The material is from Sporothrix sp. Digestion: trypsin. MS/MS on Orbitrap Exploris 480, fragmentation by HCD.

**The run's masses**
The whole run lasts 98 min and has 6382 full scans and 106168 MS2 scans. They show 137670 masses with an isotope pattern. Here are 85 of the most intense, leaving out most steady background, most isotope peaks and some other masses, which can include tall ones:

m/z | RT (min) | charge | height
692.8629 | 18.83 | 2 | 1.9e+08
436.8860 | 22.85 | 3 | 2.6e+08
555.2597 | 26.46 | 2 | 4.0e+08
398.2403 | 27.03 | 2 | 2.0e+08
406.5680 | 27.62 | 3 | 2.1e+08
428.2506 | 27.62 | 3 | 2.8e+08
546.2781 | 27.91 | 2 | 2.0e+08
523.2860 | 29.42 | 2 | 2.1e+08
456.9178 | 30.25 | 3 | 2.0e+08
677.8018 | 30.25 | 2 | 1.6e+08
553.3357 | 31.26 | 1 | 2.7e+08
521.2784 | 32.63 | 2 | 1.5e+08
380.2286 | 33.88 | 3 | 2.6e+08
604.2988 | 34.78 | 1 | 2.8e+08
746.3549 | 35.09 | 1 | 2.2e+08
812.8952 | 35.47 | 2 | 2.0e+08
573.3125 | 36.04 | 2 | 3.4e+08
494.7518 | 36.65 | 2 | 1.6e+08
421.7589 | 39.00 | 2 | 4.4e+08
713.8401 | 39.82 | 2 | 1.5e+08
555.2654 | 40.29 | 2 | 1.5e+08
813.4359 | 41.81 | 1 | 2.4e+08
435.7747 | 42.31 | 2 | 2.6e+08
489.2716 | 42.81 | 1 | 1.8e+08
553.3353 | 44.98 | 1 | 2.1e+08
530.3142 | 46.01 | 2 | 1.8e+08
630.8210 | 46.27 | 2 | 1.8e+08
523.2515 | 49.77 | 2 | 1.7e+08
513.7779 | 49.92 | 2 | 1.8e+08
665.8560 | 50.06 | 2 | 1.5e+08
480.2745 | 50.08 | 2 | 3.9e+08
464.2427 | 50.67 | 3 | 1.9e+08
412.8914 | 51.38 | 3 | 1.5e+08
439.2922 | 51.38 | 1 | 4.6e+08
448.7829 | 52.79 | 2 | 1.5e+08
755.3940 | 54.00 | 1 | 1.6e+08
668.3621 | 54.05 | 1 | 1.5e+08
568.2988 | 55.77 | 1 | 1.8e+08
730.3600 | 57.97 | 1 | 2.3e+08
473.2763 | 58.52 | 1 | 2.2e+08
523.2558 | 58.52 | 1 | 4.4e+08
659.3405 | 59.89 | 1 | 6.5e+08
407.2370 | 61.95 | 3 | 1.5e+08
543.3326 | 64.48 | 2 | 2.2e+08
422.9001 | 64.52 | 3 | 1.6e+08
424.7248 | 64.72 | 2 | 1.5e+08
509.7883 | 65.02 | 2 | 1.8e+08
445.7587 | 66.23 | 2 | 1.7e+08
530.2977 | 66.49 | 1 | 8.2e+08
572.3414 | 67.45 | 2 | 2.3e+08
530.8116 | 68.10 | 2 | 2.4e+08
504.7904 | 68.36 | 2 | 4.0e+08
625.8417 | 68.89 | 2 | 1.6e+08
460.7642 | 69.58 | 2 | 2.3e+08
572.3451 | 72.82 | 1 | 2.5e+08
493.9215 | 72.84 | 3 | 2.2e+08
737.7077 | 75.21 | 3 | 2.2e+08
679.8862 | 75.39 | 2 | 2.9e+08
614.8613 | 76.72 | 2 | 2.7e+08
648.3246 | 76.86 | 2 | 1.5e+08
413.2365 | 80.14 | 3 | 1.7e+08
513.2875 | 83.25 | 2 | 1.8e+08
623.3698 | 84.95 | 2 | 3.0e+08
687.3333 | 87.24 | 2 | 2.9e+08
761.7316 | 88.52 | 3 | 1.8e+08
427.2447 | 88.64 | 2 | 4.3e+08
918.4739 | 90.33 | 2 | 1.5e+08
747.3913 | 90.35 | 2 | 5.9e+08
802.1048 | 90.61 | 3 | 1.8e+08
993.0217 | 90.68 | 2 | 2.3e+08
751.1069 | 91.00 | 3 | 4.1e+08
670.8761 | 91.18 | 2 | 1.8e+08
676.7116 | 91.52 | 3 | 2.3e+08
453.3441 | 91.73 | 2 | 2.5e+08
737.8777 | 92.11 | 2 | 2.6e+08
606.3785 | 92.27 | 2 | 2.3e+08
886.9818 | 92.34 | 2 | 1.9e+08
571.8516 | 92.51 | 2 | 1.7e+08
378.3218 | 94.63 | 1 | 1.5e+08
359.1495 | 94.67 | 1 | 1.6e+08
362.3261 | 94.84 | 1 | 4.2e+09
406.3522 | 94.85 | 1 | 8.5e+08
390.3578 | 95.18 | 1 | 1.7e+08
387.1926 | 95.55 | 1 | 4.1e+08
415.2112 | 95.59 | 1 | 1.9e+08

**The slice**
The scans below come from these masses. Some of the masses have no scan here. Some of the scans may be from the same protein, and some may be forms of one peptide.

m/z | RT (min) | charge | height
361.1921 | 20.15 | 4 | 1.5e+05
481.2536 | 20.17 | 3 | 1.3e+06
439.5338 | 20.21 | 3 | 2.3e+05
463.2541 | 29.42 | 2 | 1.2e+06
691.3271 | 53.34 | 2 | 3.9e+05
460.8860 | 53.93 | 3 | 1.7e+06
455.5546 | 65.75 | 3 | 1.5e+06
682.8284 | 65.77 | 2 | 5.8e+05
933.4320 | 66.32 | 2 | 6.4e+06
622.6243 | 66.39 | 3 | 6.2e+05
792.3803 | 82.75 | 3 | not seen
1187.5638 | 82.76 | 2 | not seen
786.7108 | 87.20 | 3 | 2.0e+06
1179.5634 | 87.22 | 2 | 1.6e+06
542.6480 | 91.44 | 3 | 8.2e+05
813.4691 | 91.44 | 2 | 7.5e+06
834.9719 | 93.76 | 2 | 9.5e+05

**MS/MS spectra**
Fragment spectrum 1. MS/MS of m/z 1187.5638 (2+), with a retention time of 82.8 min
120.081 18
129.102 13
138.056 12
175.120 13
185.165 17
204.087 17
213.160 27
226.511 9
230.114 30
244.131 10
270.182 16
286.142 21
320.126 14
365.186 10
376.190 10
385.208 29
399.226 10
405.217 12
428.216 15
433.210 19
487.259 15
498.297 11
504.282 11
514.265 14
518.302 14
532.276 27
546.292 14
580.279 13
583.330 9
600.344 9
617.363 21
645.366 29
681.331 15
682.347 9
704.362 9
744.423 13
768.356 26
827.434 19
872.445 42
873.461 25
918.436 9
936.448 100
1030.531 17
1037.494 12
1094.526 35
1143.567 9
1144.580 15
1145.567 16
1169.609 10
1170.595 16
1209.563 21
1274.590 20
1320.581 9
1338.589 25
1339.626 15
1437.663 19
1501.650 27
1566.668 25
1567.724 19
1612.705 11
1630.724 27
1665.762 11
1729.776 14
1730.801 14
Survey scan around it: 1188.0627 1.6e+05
Leading candidate: VLFDGLVEYEDGTPASTSQM(ox)AK 99%
Source protein: quinol--cytochrome-c reductase (CYT1, A0ABP0AN99, Sporothrix eucalyptigena)
Marked peaks: y3 365.186, y5 580.279, y6 681.331, y7 768.356, y9 936.448, y10 1037.494, y11 1094.526, y12 1209.563, y13 1338.589, y14 1501.650, y16 1729.776, b2 213.160, b5 532.276, b6 645.366, b7 744.423, b8 873.461, y1-H2O 129.102, y7-CH4SO 704.362, y9-CH4SO 872.445, y9-H2O 918.436, y13-CH4SO 1274.590, y13-H2O 1320.581, y15-H2O 1612.705, y16-CH4SO 1665.762, b5-H2O 514.265, a2 185.165, a5 504.282, a6 617.363, int. GLV 270.182, int. DGL 286.142, int. FDG 320.126, int. LFD 376.190, int. DGLV 385.208, int. GLVE 399.226, int. LFDG 433.210, imm. F 120.081

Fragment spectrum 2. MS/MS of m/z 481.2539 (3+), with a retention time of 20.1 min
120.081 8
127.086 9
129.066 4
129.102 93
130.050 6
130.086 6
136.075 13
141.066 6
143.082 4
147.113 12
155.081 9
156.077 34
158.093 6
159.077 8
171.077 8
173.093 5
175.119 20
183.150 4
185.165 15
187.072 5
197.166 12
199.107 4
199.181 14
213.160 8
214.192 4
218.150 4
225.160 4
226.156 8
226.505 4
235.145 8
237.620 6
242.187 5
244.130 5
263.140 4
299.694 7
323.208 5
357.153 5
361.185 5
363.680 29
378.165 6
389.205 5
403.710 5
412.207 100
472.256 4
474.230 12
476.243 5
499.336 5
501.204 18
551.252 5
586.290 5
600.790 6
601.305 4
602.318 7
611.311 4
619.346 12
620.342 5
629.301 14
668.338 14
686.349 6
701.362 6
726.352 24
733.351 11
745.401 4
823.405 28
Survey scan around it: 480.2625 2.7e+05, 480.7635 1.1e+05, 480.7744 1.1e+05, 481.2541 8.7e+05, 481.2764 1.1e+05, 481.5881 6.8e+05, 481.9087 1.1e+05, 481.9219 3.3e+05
Leading candidate: KIVYDPPKGSSGGH 99%
Source protein: quinol--cytochrome-c reductase (CYT1, A0ABP0AN99, Sporothrix eucalyptigena)
Marked peaks: y1 156.077, y4 357.153, y6 501.204, y7 629.301, y8 726.352, y8²⁺ 363.680, y9 823.405, y9²⁺ 412.207, y11²⁺ 551.252, y12²⁺ 600.790, b2 242.187, b5 619.346, b2-NH3 225.160, b5-NH3 602.318, a2 214.192, int. IV-CO 185.165, int. IV 213.160, int. PK 226.156, int. VY-CO 235.145, int. VY 263.140, int. PPK 323.208, int. VYD 378.165, imm. Y 136.075

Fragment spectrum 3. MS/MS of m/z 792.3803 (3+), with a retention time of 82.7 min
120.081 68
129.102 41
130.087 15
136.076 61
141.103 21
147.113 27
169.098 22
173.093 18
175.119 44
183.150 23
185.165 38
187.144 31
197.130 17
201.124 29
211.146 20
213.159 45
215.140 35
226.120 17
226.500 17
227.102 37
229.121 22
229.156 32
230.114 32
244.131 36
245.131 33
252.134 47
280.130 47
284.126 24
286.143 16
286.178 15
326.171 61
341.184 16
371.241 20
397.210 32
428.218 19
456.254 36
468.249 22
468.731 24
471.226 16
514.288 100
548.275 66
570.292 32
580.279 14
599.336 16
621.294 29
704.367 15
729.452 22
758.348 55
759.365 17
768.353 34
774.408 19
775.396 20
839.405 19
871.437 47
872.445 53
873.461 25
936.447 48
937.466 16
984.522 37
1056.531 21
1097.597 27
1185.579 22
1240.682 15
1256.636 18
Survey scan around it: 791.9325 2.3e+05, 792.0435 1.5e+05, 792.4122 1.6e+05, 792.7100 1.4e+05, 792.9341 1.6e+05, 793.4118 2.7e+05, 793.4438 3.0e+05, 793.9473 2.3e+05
Leading candidate: VLFDGLVEYEDGTPASTSQM(ox)AK picked at isotope +1 90%
Source protein: quinol--cytochrome-c reductase (CYT1, A0ABP0AN99, Sporothrix eucalyptigena)
Marked peaks: y1 147.113, y5 580.279, y7 768.353, y8 839.405, y9 936.447, y9²⁺ 468.731, b2 213.159, b8 873.461, y1-H2O 129.102, y1-NH3 130.087, y2-NH3 201.124, y8-CH4SO 775.396, y9-CH4SO 872.445, a2 185.165, int. DGL 286.143, imm. F 120.081, imm. Y 136.076

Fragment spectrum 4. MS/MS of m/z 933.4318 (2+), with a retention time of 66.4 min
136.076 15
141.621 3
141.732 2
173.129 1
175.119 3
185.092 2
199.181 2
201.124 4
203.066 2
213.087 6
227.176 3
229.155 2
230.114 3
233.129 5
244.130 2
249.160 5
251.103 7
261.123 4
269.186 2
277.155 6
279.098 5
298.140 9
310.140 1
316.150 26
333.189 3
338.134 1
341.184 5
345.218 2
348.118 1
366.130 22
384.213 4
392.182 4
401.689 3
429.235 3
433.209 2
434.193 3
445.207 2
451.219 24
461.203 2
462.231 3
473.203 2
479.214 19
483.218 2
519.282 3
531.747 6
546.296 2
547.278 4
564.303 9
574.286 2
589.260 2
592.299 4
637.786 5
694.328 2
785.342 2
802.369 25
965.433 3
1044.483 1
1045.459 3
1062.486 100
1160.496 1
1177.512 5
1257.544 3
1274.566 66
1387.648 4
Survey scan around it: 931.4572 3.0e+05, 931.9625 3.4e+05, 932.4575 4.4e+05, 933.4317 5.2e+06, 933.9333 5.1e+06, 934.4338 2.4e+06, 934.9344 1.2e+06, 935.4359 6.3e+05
Leading candidate: LSDYLPDPYPNEEASR 99%
Source protein: quinol--cytochrome-c reductase (CYT1, A0ABP0AN99, Sporothrix eucalyptigena)
Marked peaks: y1 175.119, y3 333.189, y4 462.231, y7 802.369, y8 965.433, y8²⁺ 483.218, y9 1062.486, y9²⁺ 531.747, y10 1177.512, y10²⁺ 589.260, y11 1274.566, y11²⁺ 637.786, y12 1387.648, y12²⁺ 694.328, b2 201.124, b3 316.150, b4 479.214, b5 592.299, y4-NH3 445.207, y7-NH3 785.342, y9-H2O 1044.483, y9-NH3 1045.459, y10-NH3 1160.496, y11-NH3 1257.544, b3-H2O 298.140, b4-H2O 461.203, b5-H2O 574.286, a2 173.129, a4 451.219, a5 564.303, int. PD-CO 185.092, int. SD 203.066, int. PD 213.087, int. PY-CO 233.129, int. YL-CO 249.160, int. DY-CO 251.103, int. PY 261.123, int. YL 277.155, int. DY 279.098, int. PDP 310.140, int. SDY-H2O 348.118, int. SDY 366.130, int. DYL 392.182, int. PDPY 473.203, imm. Y 136.076

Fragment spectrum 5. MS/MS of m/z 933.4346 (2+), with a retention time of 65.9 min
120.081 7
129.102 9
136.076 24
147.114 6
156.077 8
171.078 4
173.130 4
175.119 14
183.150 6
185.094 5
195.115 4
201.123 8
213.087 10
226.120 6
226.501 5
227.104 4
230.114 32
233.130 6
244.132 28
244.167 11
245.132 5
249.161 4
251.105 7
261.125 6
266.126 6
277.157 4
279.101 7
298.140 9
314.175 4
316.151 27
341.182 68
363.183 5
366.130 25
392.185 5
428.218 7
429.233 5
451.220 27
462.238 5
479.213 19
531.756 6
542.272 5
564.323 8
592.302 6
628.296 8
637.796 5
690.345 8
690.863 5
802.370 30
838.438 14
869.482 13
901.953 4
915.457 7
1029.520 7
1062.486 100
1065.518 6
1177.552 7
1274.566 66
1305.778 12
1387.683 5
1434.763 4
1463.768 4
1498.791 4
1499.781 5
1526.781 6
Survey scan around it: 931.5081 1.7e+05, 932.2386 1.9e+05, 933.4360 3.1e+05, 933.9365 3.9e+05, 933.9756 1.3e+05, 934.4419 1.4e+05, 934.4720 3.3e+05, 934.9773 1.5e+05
Same precursor as scan 4. Shared peaks include scan 4's b3, b4, b5, y1, y4, y7, y9 and y11.
Leading candidate: LSDYLPDPYPNEEASR 99%
Source protein: quinol--cytochrome-c reductase (CYT1, A0ABP0AN99, Sporothrix eucalyptigena)
Marked peaks: y1 175.119, y4 462.238, y7 802.370, y9 1062.486, y11 1274.566, b2 201.123, b3 316.151, b4 479.213, b5 592.302, b3-H2O 298.140, a2 173.130, a4 451.220, int. PD-CO 185.094, int. PD 213.087, int. PY-CO 233.130, int. YL-CO 249.161, int. PY 261.125, int. YL 277.157, int. SDY 366.130, int. DYL 392.185, imm. Y 136.076

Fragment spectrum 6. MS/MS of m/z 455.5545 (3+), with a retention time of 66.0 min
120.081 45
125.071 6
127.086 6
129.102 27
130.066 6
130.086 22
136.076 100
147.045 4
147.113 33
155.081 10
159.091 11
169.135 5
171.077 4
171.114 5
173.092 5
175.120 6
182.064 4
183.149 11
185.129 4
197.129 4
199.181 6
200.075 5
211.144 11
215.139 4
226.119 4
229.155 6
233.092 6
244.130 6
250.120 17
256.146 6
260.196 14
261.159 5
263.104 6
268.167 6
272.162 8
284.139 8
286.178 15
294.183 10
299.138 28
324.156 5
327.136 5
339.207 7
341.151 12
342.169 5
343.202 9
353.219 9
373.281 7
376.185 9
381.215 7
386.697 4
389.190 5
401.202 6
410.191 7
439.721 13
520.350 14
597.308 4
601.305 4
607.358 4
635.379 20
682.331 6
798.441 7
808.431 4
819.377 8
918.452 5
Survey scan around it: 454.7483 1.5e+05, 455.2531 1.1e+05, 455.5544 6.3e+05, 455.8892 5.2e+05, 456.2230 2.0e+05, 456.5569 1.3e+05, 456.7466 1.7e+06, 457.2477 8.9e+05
Leading candidate: YPWVHEQMFK 99%
Source protein: quinol--cytochrome-c reductase (CYT1, A0ABP0AN99, Sporothrix eucalyptigena)
Marked peaks: y1 147.113, y2 294.183, y5 682.331, y6 819.377, y6²⁺ 410.191, y7 918.452, y9²⁺ 601.305, y9³⁺ 401.202, b5²⁺ 342.169, y1-H2O 129.102, y1-NH3 130.086, imm. F 120.081, imm. Y 136.076, imm. W 159.091

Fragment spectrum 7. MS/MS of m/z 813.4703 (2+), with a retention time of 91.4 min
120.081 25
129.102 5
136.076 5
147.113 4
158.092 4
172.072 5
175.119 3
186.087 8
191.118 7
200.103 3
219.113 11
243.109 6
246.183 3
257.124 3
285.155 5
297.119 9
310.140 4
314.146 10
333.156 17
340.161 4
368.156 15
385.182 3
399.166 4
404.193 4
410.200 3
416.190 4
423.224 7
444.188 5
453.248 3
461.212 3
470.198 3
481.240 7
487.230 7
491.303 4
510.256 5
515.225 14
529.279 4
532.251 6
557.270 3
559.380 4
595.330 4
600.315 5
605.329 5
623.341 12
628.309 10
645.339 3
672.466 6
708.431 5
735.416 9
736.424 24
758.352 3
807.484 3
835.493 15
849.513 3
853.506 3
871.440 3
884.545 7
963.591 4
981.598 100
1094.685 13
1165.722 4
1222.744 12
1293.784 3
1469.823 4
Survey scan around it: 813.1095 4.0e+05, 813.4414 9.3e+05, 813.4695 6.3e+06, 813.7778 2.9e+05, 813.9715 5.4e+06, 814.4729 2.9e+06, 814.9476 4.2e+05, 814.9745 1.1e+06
Leading candidate: FANAGALPPDLSLIVK 99%
Source protein: a variant or close relative of quinol--cytochrome-c reductase (CYT1, A0ABP0AN99, Sporothrix eucalyptigena)
Marked peaks: y1 147.113, y2 246.183, y5 559.380, y6 672.466, y8 884.545, y9 981.598, y9²⁺ 491.303, y10 1094.685, y11 1165.722, y12 1222.744, y13 1293.784, b2 219.113, b3 333.156, b4 404.193, b5 461.212, b6 532.251, b7 645.339, y1-H2O 129.102, y9-H2O 963.591, b5-NH3 444.188, b6-NH3 515.225, b7-NH3 628.309, a2 191.118, int. AN-CO 158.092, int. AN 186.087, int. AGA 200.103, int. NAG 243.109, int. ANA 257.124, int. PPD 310.140, int. ANAG 314.146, int. LPPD 423.224, int. PPDLS 510.256, int. PPDLSL 623.341, imm. F 120.081

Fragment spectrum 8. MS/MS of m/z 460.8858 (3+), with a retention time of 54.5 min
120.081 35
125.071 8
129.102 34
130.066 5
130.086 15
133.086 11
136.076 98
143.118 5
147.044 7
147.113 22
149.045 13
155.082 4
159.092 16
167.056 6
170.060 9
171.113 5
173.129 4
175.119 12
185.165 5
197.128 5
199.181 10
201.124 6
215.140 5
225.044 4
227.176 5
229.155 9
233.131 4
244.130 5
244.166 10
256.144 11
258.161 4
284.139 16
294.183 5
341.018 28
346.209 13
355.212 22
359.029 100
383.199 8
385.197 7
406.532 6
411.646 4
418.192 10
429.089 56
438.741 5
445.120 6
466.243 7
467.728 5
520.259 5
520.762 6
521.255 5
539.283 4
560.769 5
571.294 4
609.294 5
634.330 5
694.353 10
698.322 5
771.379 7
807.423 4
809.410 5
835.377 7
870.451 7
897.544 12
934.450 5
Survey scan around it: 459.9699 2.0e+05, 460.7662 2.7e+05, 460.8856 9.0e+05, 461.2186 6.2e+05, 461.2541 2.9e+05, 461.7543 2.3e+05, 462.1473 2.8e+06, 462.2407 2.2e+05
Compared with scan 6, this peptide measures about 15.99 Da heavier. Recurring here: scan 6's y1 and y2. Shifted by that mass, divided by the ion's charge: that scan's y5 to 698.322, y6 to 835.377, y6²⁺ to 418.192, y7 to 934.450, y9²⁺ to 609.294.
Leading candidate: YPWVHEQM(ox)FK 99%
Source protein: quinol--cytochrome-c reductase (CYT1, A0ABP0AN99, Sporothrix eucalyptigena)
Marked peaks: y1 147.113, y2 294.183, y5 698.322, y6 835.377, y6²⁺ 418.192, y7 934.450, y7²⁺ 467.728, y8²⁺ 560.769, y9²⁺ 609.294, y9³⁺ 406.532, y1-H2O 129.102, y1-NH3 130.086, y6-CH4SO 771.379, y7-CH4SO 870.451, a2 233.131, imm. F 120.081, imm. Y 136.076, imm. W 159.092

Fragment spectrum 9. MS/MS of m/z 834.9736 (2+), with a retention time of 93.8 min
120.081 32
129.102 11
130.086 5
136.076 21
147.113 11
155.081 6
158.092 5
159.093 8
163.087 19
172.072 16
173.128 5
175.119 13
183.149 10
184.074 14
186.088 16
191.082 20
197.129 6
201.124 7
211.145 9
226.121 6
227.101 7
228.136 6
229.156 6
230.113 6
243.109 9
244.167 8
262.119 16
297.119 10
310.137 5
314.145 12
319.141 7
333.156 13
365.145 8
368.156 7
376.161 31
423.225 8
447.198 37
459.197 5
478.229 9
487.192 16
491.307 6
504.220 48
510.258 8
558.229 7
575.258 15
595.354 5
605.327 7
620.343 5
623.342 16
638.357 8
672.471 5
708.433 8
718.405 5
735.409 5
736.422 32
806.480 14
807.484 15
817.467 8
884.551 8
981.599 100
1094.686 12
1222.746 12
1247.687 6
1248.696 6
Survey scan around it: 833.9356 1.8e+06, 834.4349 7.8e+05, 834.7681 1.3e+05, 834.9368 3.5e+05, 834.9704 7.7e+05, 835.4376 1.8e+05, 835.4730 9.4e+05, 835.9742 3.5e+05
Compared with scan 7, this peptide measures about 43.01 Da heavier. The peaks in common include that scan's y1, y6, y8, y9, y9²⁺, y10 and y12. Moved by the same mass: that scan's b2 to 262.119, b3 to 376.161, b4 to 447.198, b5 to 504.220, b6 to 575.258.
Leading candidate: (carb)-FANAGALPPDLSLIVK 90%
Source protein: a variant or close relative of quinol--cytochrome-c reductase (CYT1, A0ABP0AN99, Sporothrix eucalyptigena)
Marked peaks: y1 147.113, y6 672.471, y8 884.551, y9 981.599, y9²⁺ 491.307, y10 1094.686, y12 1222.746, b1 191.082, b2 262.119, b3 376.161, b4 447.198, b5 504.220, b6 575.258, y1-H2O 129.102, y1-NH3 130.086, y2-NH3 229.156, b5-NH3 487.192, b6-NH3 558.229, a1 163.087, int. AN-CO 158.092, int. LS-CO 173.128, int. LP-CO 183.149, int. AN 186.088, int. LS 201.124, int. LP 211.145, int. NAG 243.109, int. ANAG 314.145, int. LPPD 423.225, int. PPDLS 510.258, int. PPDLSL 623.342, imm. F 120.081

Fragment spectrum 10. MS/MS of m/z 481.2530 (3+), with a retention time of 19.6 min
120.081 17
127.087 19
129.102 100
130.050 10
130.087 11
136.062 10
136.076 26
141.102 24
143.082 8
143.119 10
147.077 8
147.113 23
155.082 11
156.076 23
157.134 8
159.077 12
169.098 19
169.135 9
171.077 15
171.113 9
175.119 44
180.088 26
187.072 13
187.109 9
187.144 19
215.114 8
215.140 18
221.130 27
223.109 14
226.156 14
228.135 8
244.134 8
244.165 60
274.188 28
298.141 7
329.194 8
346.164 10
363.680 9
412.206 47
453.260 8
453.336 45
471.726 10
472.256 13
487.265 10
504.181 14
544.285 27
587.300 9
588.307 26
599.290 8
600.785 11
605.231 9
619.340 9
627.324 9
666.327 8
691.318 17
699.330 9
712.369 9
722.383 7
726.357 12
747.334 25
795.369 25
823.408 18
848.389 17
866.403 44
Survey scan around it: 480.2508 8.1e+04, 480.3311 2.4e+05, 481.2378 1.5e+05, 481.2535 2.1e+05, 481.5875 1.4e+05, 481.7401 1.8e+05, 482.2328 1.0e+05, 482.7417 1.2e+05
The same precursor as scan 2. The peaks in common include scan 2's b5, y1, y8, y8²⁺, y9, y9²⁺ and y12²⁺.
Leading candidate: KIVYDPPKGSSGGH 90%
Source protein: quinol--cytochrome-c reductase (CYT1, A0ABP0AN99, Sporothrix eucalyptigena)
Marked peaks: y1 156.076, y8 726.357, y8²⁺ 363.680, y9 823.408, y9²⁺ 412.206, y12²⁺ 600.785, b5 619.340, imm. Y 136.076

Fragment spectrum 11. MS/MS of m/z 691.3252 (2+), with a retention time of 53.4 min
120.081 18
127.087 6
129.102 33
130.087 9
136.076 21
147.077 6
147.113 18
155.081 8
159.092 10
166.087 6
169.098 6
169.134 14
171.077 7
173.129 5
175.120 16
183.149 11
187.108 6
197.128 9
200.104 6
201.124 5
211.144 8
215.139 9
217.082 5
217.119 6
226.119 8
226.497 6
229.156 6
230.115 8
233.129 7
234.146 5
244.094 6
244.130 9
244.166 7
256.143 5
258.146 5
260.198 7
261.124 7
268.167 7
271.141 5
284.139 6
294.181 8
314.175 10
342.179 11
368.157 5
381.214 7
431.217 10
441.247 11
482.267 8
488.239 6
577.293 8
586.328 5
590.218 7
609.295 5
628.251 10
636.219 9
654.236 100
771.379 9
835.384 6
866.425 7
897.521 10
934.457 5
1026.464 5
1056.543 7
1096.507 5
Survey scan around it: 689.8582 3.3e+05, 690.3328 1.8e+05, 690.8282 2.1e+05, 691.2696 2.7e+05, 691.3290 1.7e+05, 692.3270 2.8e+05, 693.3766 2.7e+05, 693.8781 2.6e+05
Leading candidate: YPWVHEQM(ox)FK picked at isotope +1 85%
Source protein: quinol--cytochrome-c reductase (CYT1, A0ABP0AN99, Sporothrix eucalyptigena)
Marked peaks: y1 147.113, y2 294.181, y6 835.384, y7 934.457, y9²⁺ 609.295, b2 261.124, y1-H2O 129.102, y1-NH3 130.087, y6-CH4SO 771.379, y9-CH4SO²⁺ 577.293, a2 233.129, imm. F 120.081, imm. Y 136.076, imm. W 159.092

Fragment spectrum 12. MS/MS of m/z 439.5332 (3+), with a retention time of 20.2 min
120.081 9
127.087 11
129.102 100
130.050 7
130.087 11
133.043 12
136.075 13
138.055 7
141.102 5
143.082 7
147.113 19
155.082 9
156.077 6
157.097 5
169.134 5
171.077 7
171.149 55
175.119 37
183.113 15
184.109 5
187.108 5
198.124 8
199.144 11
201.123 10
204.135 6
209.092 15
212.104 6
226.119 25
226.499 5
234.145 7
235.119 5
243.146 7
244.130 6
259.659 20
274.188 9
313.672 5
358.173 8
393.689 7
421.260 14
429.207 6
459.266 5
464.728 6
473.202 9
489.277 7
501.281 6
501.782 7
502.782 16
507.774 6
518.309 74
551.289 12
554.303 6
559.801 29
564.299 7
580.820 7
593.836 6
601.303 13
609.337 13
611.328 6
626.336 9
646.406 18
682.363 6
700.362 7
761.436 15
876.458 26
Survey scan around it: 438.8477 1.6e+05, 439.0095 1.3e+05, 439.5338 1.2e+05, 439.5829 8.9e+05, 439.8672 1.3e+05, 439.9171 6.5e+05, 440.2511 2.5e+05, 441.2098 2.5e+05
Leading candidate: EVC(cam)AAC(cam)HSLNR 90%
Source protein: a variant or close relative of quinol--cytochrome-c reductase (CYT1, A0ABP0AN99, Sporothrix eucalyptigena)
Marked peaks: y1 175.119, y4 489.277, y5 626.336, y5²⁺ 313.672, y6²⁺ 393.689, y7²⁺ 429.207, y8²⁺ 464.728, a2 201.123, imm. C(cam) 133.043

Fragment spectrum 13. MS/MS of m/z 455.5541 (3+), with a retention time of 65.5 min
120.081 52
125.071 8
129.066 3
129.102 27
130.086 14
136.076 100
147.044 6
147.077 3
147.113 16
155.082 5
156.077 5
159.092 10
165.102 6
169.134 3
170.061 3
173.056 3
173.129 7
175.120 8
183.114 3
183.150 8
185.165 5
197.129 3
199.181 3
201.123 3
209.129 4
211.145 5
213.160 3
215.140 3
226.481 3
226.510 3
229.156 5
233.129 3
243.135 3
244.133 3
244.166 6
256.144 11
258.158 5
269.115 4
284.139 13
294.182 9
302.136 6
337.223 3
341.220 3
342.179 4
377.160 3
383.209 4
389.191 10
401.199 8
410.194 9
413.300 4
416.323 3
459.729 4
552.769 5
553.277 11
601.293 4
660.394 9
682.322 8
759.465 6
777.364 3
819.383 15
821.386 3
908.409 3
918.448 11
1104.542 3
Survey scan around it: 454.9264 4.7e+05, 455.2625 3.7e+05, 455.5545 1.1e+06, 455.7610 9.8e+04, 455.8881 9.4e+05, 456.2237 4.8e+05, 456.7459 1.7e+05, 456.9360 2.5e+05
Same precursor as scan 6. The peaks in common include scan 6's y1, y2, y5, y6, y6²⁺, y7, y9²⁺ and y9³⁺.
Leading candidate: YPWVHEQMFK 99%
Source protein: quinol--cytochrome-c reductase (CYT1, A0ABP0AN99, Sporothrix eucalyptigena)
Marked peaks: y1 147.113, y2 294.182, y4 553.277, y5 682.322, y6 819.383, y6²⁺ 410.194, y7 918.448, y7²⁺ 459.729, y8 1104.542, y8²⁺ 552.769, y9²⁺ 601.293, y9³⁺ 401.199, y1-H2O 129.102, y1-NH3 130.086, a2 233.129, int. PW-CO 256.144, int. PW 284.139, int. PWV 383.209, int. PWVHEQ 777.364, imm. F 120.081, imm. Y 136.076, imm. W 159.092

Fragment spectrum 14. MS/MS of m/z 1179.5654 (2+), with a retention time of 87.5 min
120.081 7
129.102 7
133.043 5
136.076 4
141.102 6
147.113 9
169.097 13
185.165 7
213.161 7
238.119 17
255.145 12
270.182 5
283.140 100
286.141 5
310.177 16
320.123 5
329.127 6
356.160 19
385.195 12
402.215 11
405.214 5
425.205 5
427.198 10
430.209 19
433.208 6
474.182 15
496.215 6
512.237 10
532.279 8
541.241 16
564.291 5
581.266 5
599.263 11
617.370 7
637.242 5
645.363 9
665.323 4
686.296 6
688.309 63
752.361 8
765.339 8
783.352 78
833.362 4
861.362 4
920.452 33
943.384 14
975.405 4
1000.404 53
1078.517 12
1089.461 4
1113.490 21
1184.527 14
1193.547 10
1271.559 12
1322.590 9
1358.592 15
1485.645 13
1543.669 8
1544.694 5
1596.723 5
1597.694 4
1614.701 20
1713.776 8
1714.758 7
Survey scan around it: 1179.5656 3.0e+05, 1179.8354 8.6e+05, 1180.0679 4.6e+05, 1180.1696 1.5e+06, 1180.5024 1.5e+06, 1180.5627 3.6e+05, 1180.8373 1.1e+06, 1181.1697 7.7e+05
Compared with scan 1, the neutral mass is about 16.00 Da lighter. Shared peaks include that scan's b2, b5 and b6. Moved by the same mass: that scan's y5 to 564.291, y6 to 665.323, y7 to 752.361, y9 to 920.452, y11 to 1078.517.
Leading candidate: VLFDGLVEYEDGTPASTSQMAK 99%
Source protein: quinol--cytochrome-c reductase (CYT1, A0ABP0AN99, Sporothrix eucalyptigena)
Marked peaks: y1 147.113, y5 564.291, y6 665.323, y7 752.361, y9 920.452, y11 1078.517, y12 1193.547, y13 1322.590, y14 1485.645, y15 1614.701, y16 1713.776, b2 213.161, b5 532.279, b6 645.363, y1-H2O 129.102, a2 185.165, a6 617.370, int. GLV 270.182, int. DGL 286.141, int. FDG 320.123, int. LFDG 433.208, imm. F 120.081, imm. Y 136.076

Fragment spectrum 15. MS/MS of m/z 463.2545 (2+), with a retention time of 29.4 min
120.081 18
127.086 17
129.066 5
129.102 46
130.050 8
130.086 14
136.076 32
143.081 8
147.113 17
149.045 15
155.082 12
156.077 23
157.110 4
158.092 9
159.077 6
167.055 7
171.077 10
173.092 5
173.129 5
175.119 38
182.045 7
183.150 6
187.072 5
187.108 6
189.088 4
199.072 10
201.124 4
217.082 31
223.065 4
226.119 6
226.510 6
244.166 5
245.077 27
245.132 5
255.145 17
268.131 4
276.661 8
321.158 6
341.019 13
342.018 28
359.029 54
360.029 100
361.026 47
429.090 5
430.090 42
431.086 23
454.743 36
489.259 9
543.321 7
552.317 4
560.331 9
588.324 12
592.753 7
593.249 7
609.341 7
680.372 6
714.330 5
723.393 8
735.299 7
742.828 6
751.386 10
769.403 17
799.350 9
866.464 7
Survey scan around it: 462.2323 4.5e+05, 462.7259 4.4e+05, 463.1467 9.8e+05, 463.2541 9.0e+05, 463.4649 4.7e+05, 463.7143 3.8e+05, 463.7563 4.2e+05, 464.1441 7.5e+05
Leading candidate: RGFQVYR 90%
Source protein: quinol--cytochrome-c reductase (CYT1, A0ABP0AN99, Sporothrix eucalyptigena)
Marked peaks: y1 175.119, y6 769.403, b4 489.259, b4²⁺ 245.132, b5 588.324, b6 751.386, y1-H2O 157.110, y1-NH3 158.092, y2-NH3 321.158, a5 560.331, a6 723.393, parent-NH3²⁺ 454.743, imm. F 120.081, imm. Y 136.076

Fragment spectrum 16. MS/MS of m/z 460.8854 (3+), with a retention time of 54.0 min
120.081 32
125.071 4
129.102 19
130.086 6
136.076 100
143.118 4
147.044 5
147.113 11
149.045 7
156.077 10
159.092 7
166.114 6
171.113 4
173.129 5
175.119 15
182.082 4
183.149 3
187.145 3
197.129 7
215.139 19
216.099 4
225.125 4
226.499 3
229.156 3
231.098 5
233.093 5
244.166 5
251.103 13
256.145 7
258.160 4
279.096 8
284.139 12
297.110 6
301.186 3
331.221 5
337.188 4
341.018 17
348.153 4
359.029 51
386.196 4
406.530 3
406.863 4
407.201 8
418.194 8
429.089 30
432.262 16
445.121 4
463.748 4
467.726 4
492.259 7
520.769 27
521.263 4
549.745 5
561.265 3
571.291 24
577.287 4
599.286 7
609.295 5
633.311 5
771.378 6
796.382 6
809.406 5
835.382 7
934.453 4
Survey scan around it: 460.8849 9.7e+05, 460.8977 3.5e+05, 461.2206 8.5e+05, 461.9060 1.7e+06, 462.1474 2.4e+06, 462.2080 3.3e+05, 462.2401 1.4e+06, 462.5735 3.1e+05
Same precursor as scan 8. Recurring here: that scan's y1, y6, y6²⁺, y7, y7²⁺, y9²⁺ and y9³⁺.
Leading candidate: YPWVHEQM(ox)FK 90%
Source protein: quinol--cytochrome-c reductase (CYT1, A0ABP0AN99, Sporothrix eucalyptigena)
Marked peaks: y1 147.113, y6 835.382, y6²⁺ 418.194, y7 934.453, y7²⁺ 467.726, y9²⁺ 609.295, y9³⁺ 406.530, y1-H2O 129.102, y1-NH3 130.086, y6-CH4SO 771.378, y6-CH4SO²⁺ 386.196, imm. F 120.081, imm. Y 136.076, imm. W 159.092, y9³⁺+i 406.863

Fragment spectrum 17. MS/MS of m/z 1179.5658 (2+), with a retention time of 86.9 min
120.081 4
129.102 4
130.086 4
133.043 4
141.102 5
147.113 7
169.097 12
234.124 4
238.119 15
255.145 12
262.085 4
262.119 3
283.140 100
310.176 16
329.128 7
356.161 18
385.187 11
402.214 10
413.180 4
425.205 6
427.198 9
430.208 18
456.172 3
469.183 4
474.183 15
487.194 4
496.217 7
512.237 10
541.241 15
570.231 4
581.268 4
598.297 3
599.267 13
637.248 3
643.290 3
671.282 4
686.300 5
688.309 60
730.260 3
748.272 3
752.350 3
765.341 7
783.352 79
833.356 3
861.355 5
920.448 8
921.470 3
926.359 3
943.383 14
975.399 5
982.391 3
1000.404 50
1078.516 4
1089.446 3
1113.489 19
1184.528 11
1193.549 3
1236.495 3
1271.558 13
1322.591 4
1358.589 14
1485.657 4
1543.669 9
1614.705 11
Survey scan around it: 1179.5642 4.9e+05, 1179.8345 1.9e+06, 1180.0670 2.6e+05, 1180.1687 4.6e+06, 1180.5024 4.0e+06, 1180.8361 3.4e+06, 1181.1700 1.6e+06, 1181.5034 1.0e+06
The same precursor as scan 14. Shared peaks include that scan's y1, y7, y9, y11, y12, y13, y14 and y15.
Leading candidate: VLFDGLVEYEDGTPASTSQMAK 90%
Source protein: quinol--cytochrome-c reductase (CYT1, A0ABP0AN99, Sporothrix eucalyptigena)
Marked peaks: y1 147.113, y7 752.350, y9 920.448, y11 1078.516, y12 1193.549, y13 1322.591, y14 1485.657, y15 1614.705, y1-H2O 129.102, y1-NH3 130.086, imm. F 120.081

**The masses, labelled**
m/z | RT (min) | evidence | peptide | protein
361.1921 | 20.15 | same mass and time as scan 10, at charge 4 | KIVYDPPKGSSGGH | CYT1
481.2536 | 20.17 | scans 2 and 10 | KIVYDPPKGSSGGH | CYT1
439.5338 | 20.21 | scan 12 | EVC(cam)AAC(cam)HSLNR | a variant or close relative of CYT1
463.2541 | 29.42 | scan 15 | RGFQVYR | CYT1
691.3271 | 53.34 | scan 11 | YPWVHEQM(ox)FK picked at isotope +1 | CYT1
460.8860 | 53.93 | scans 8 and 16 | YPWVHEQM(ox)FK | CYT1
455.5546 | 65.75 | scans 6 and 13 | YPWVHEQMFK | CYT1
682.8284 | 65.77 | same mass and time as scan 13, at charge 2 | YPWVHEQMFK | CYT1
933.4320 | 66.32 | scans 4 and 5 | LSDYLPDPYPNEEASR | CYT1
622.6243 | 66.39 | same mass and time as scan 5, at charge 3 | LSDYLPDPYPNEEASR | CYT1
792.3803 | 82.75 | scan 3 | VLFDGLVEYEDGTPASTSQM(ox)AK picked at isotope +1 | CYT1
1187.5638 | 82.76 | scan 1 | VLFDGLVEYEDGTPASTSQM(ox)AK | CYT1
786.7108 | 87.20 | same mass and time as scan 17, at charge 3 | VLFDGLVEYEDGTPASTSQMAK | CYT1
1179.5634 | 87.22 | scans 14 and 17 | VLFDGLVEYEDGTPASTSQMAK | CYT1
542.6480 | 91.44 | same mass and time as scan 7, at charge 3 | FANAGALPPDLSLIVK | a variant or close relative of CYT1
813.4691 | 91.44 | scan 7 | FANAGALPPDLSLIVK | a variant or close relative of CYT1
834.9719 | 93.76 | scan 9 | (carb)-FANAGALPPDLSLIVK | a variant or close relative of CYT1

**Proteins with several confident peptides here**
- Scans 1, 2, 3, 4, 5, 6, 7, 8, 9, 10, 11, 12, 13, 14, 15, 16 and 17: 7 peptides of quinol--cytochrome-c reductase (CYT1, A0ABP0AN99, Sporothrix eucalyptigena) or of its close relatives.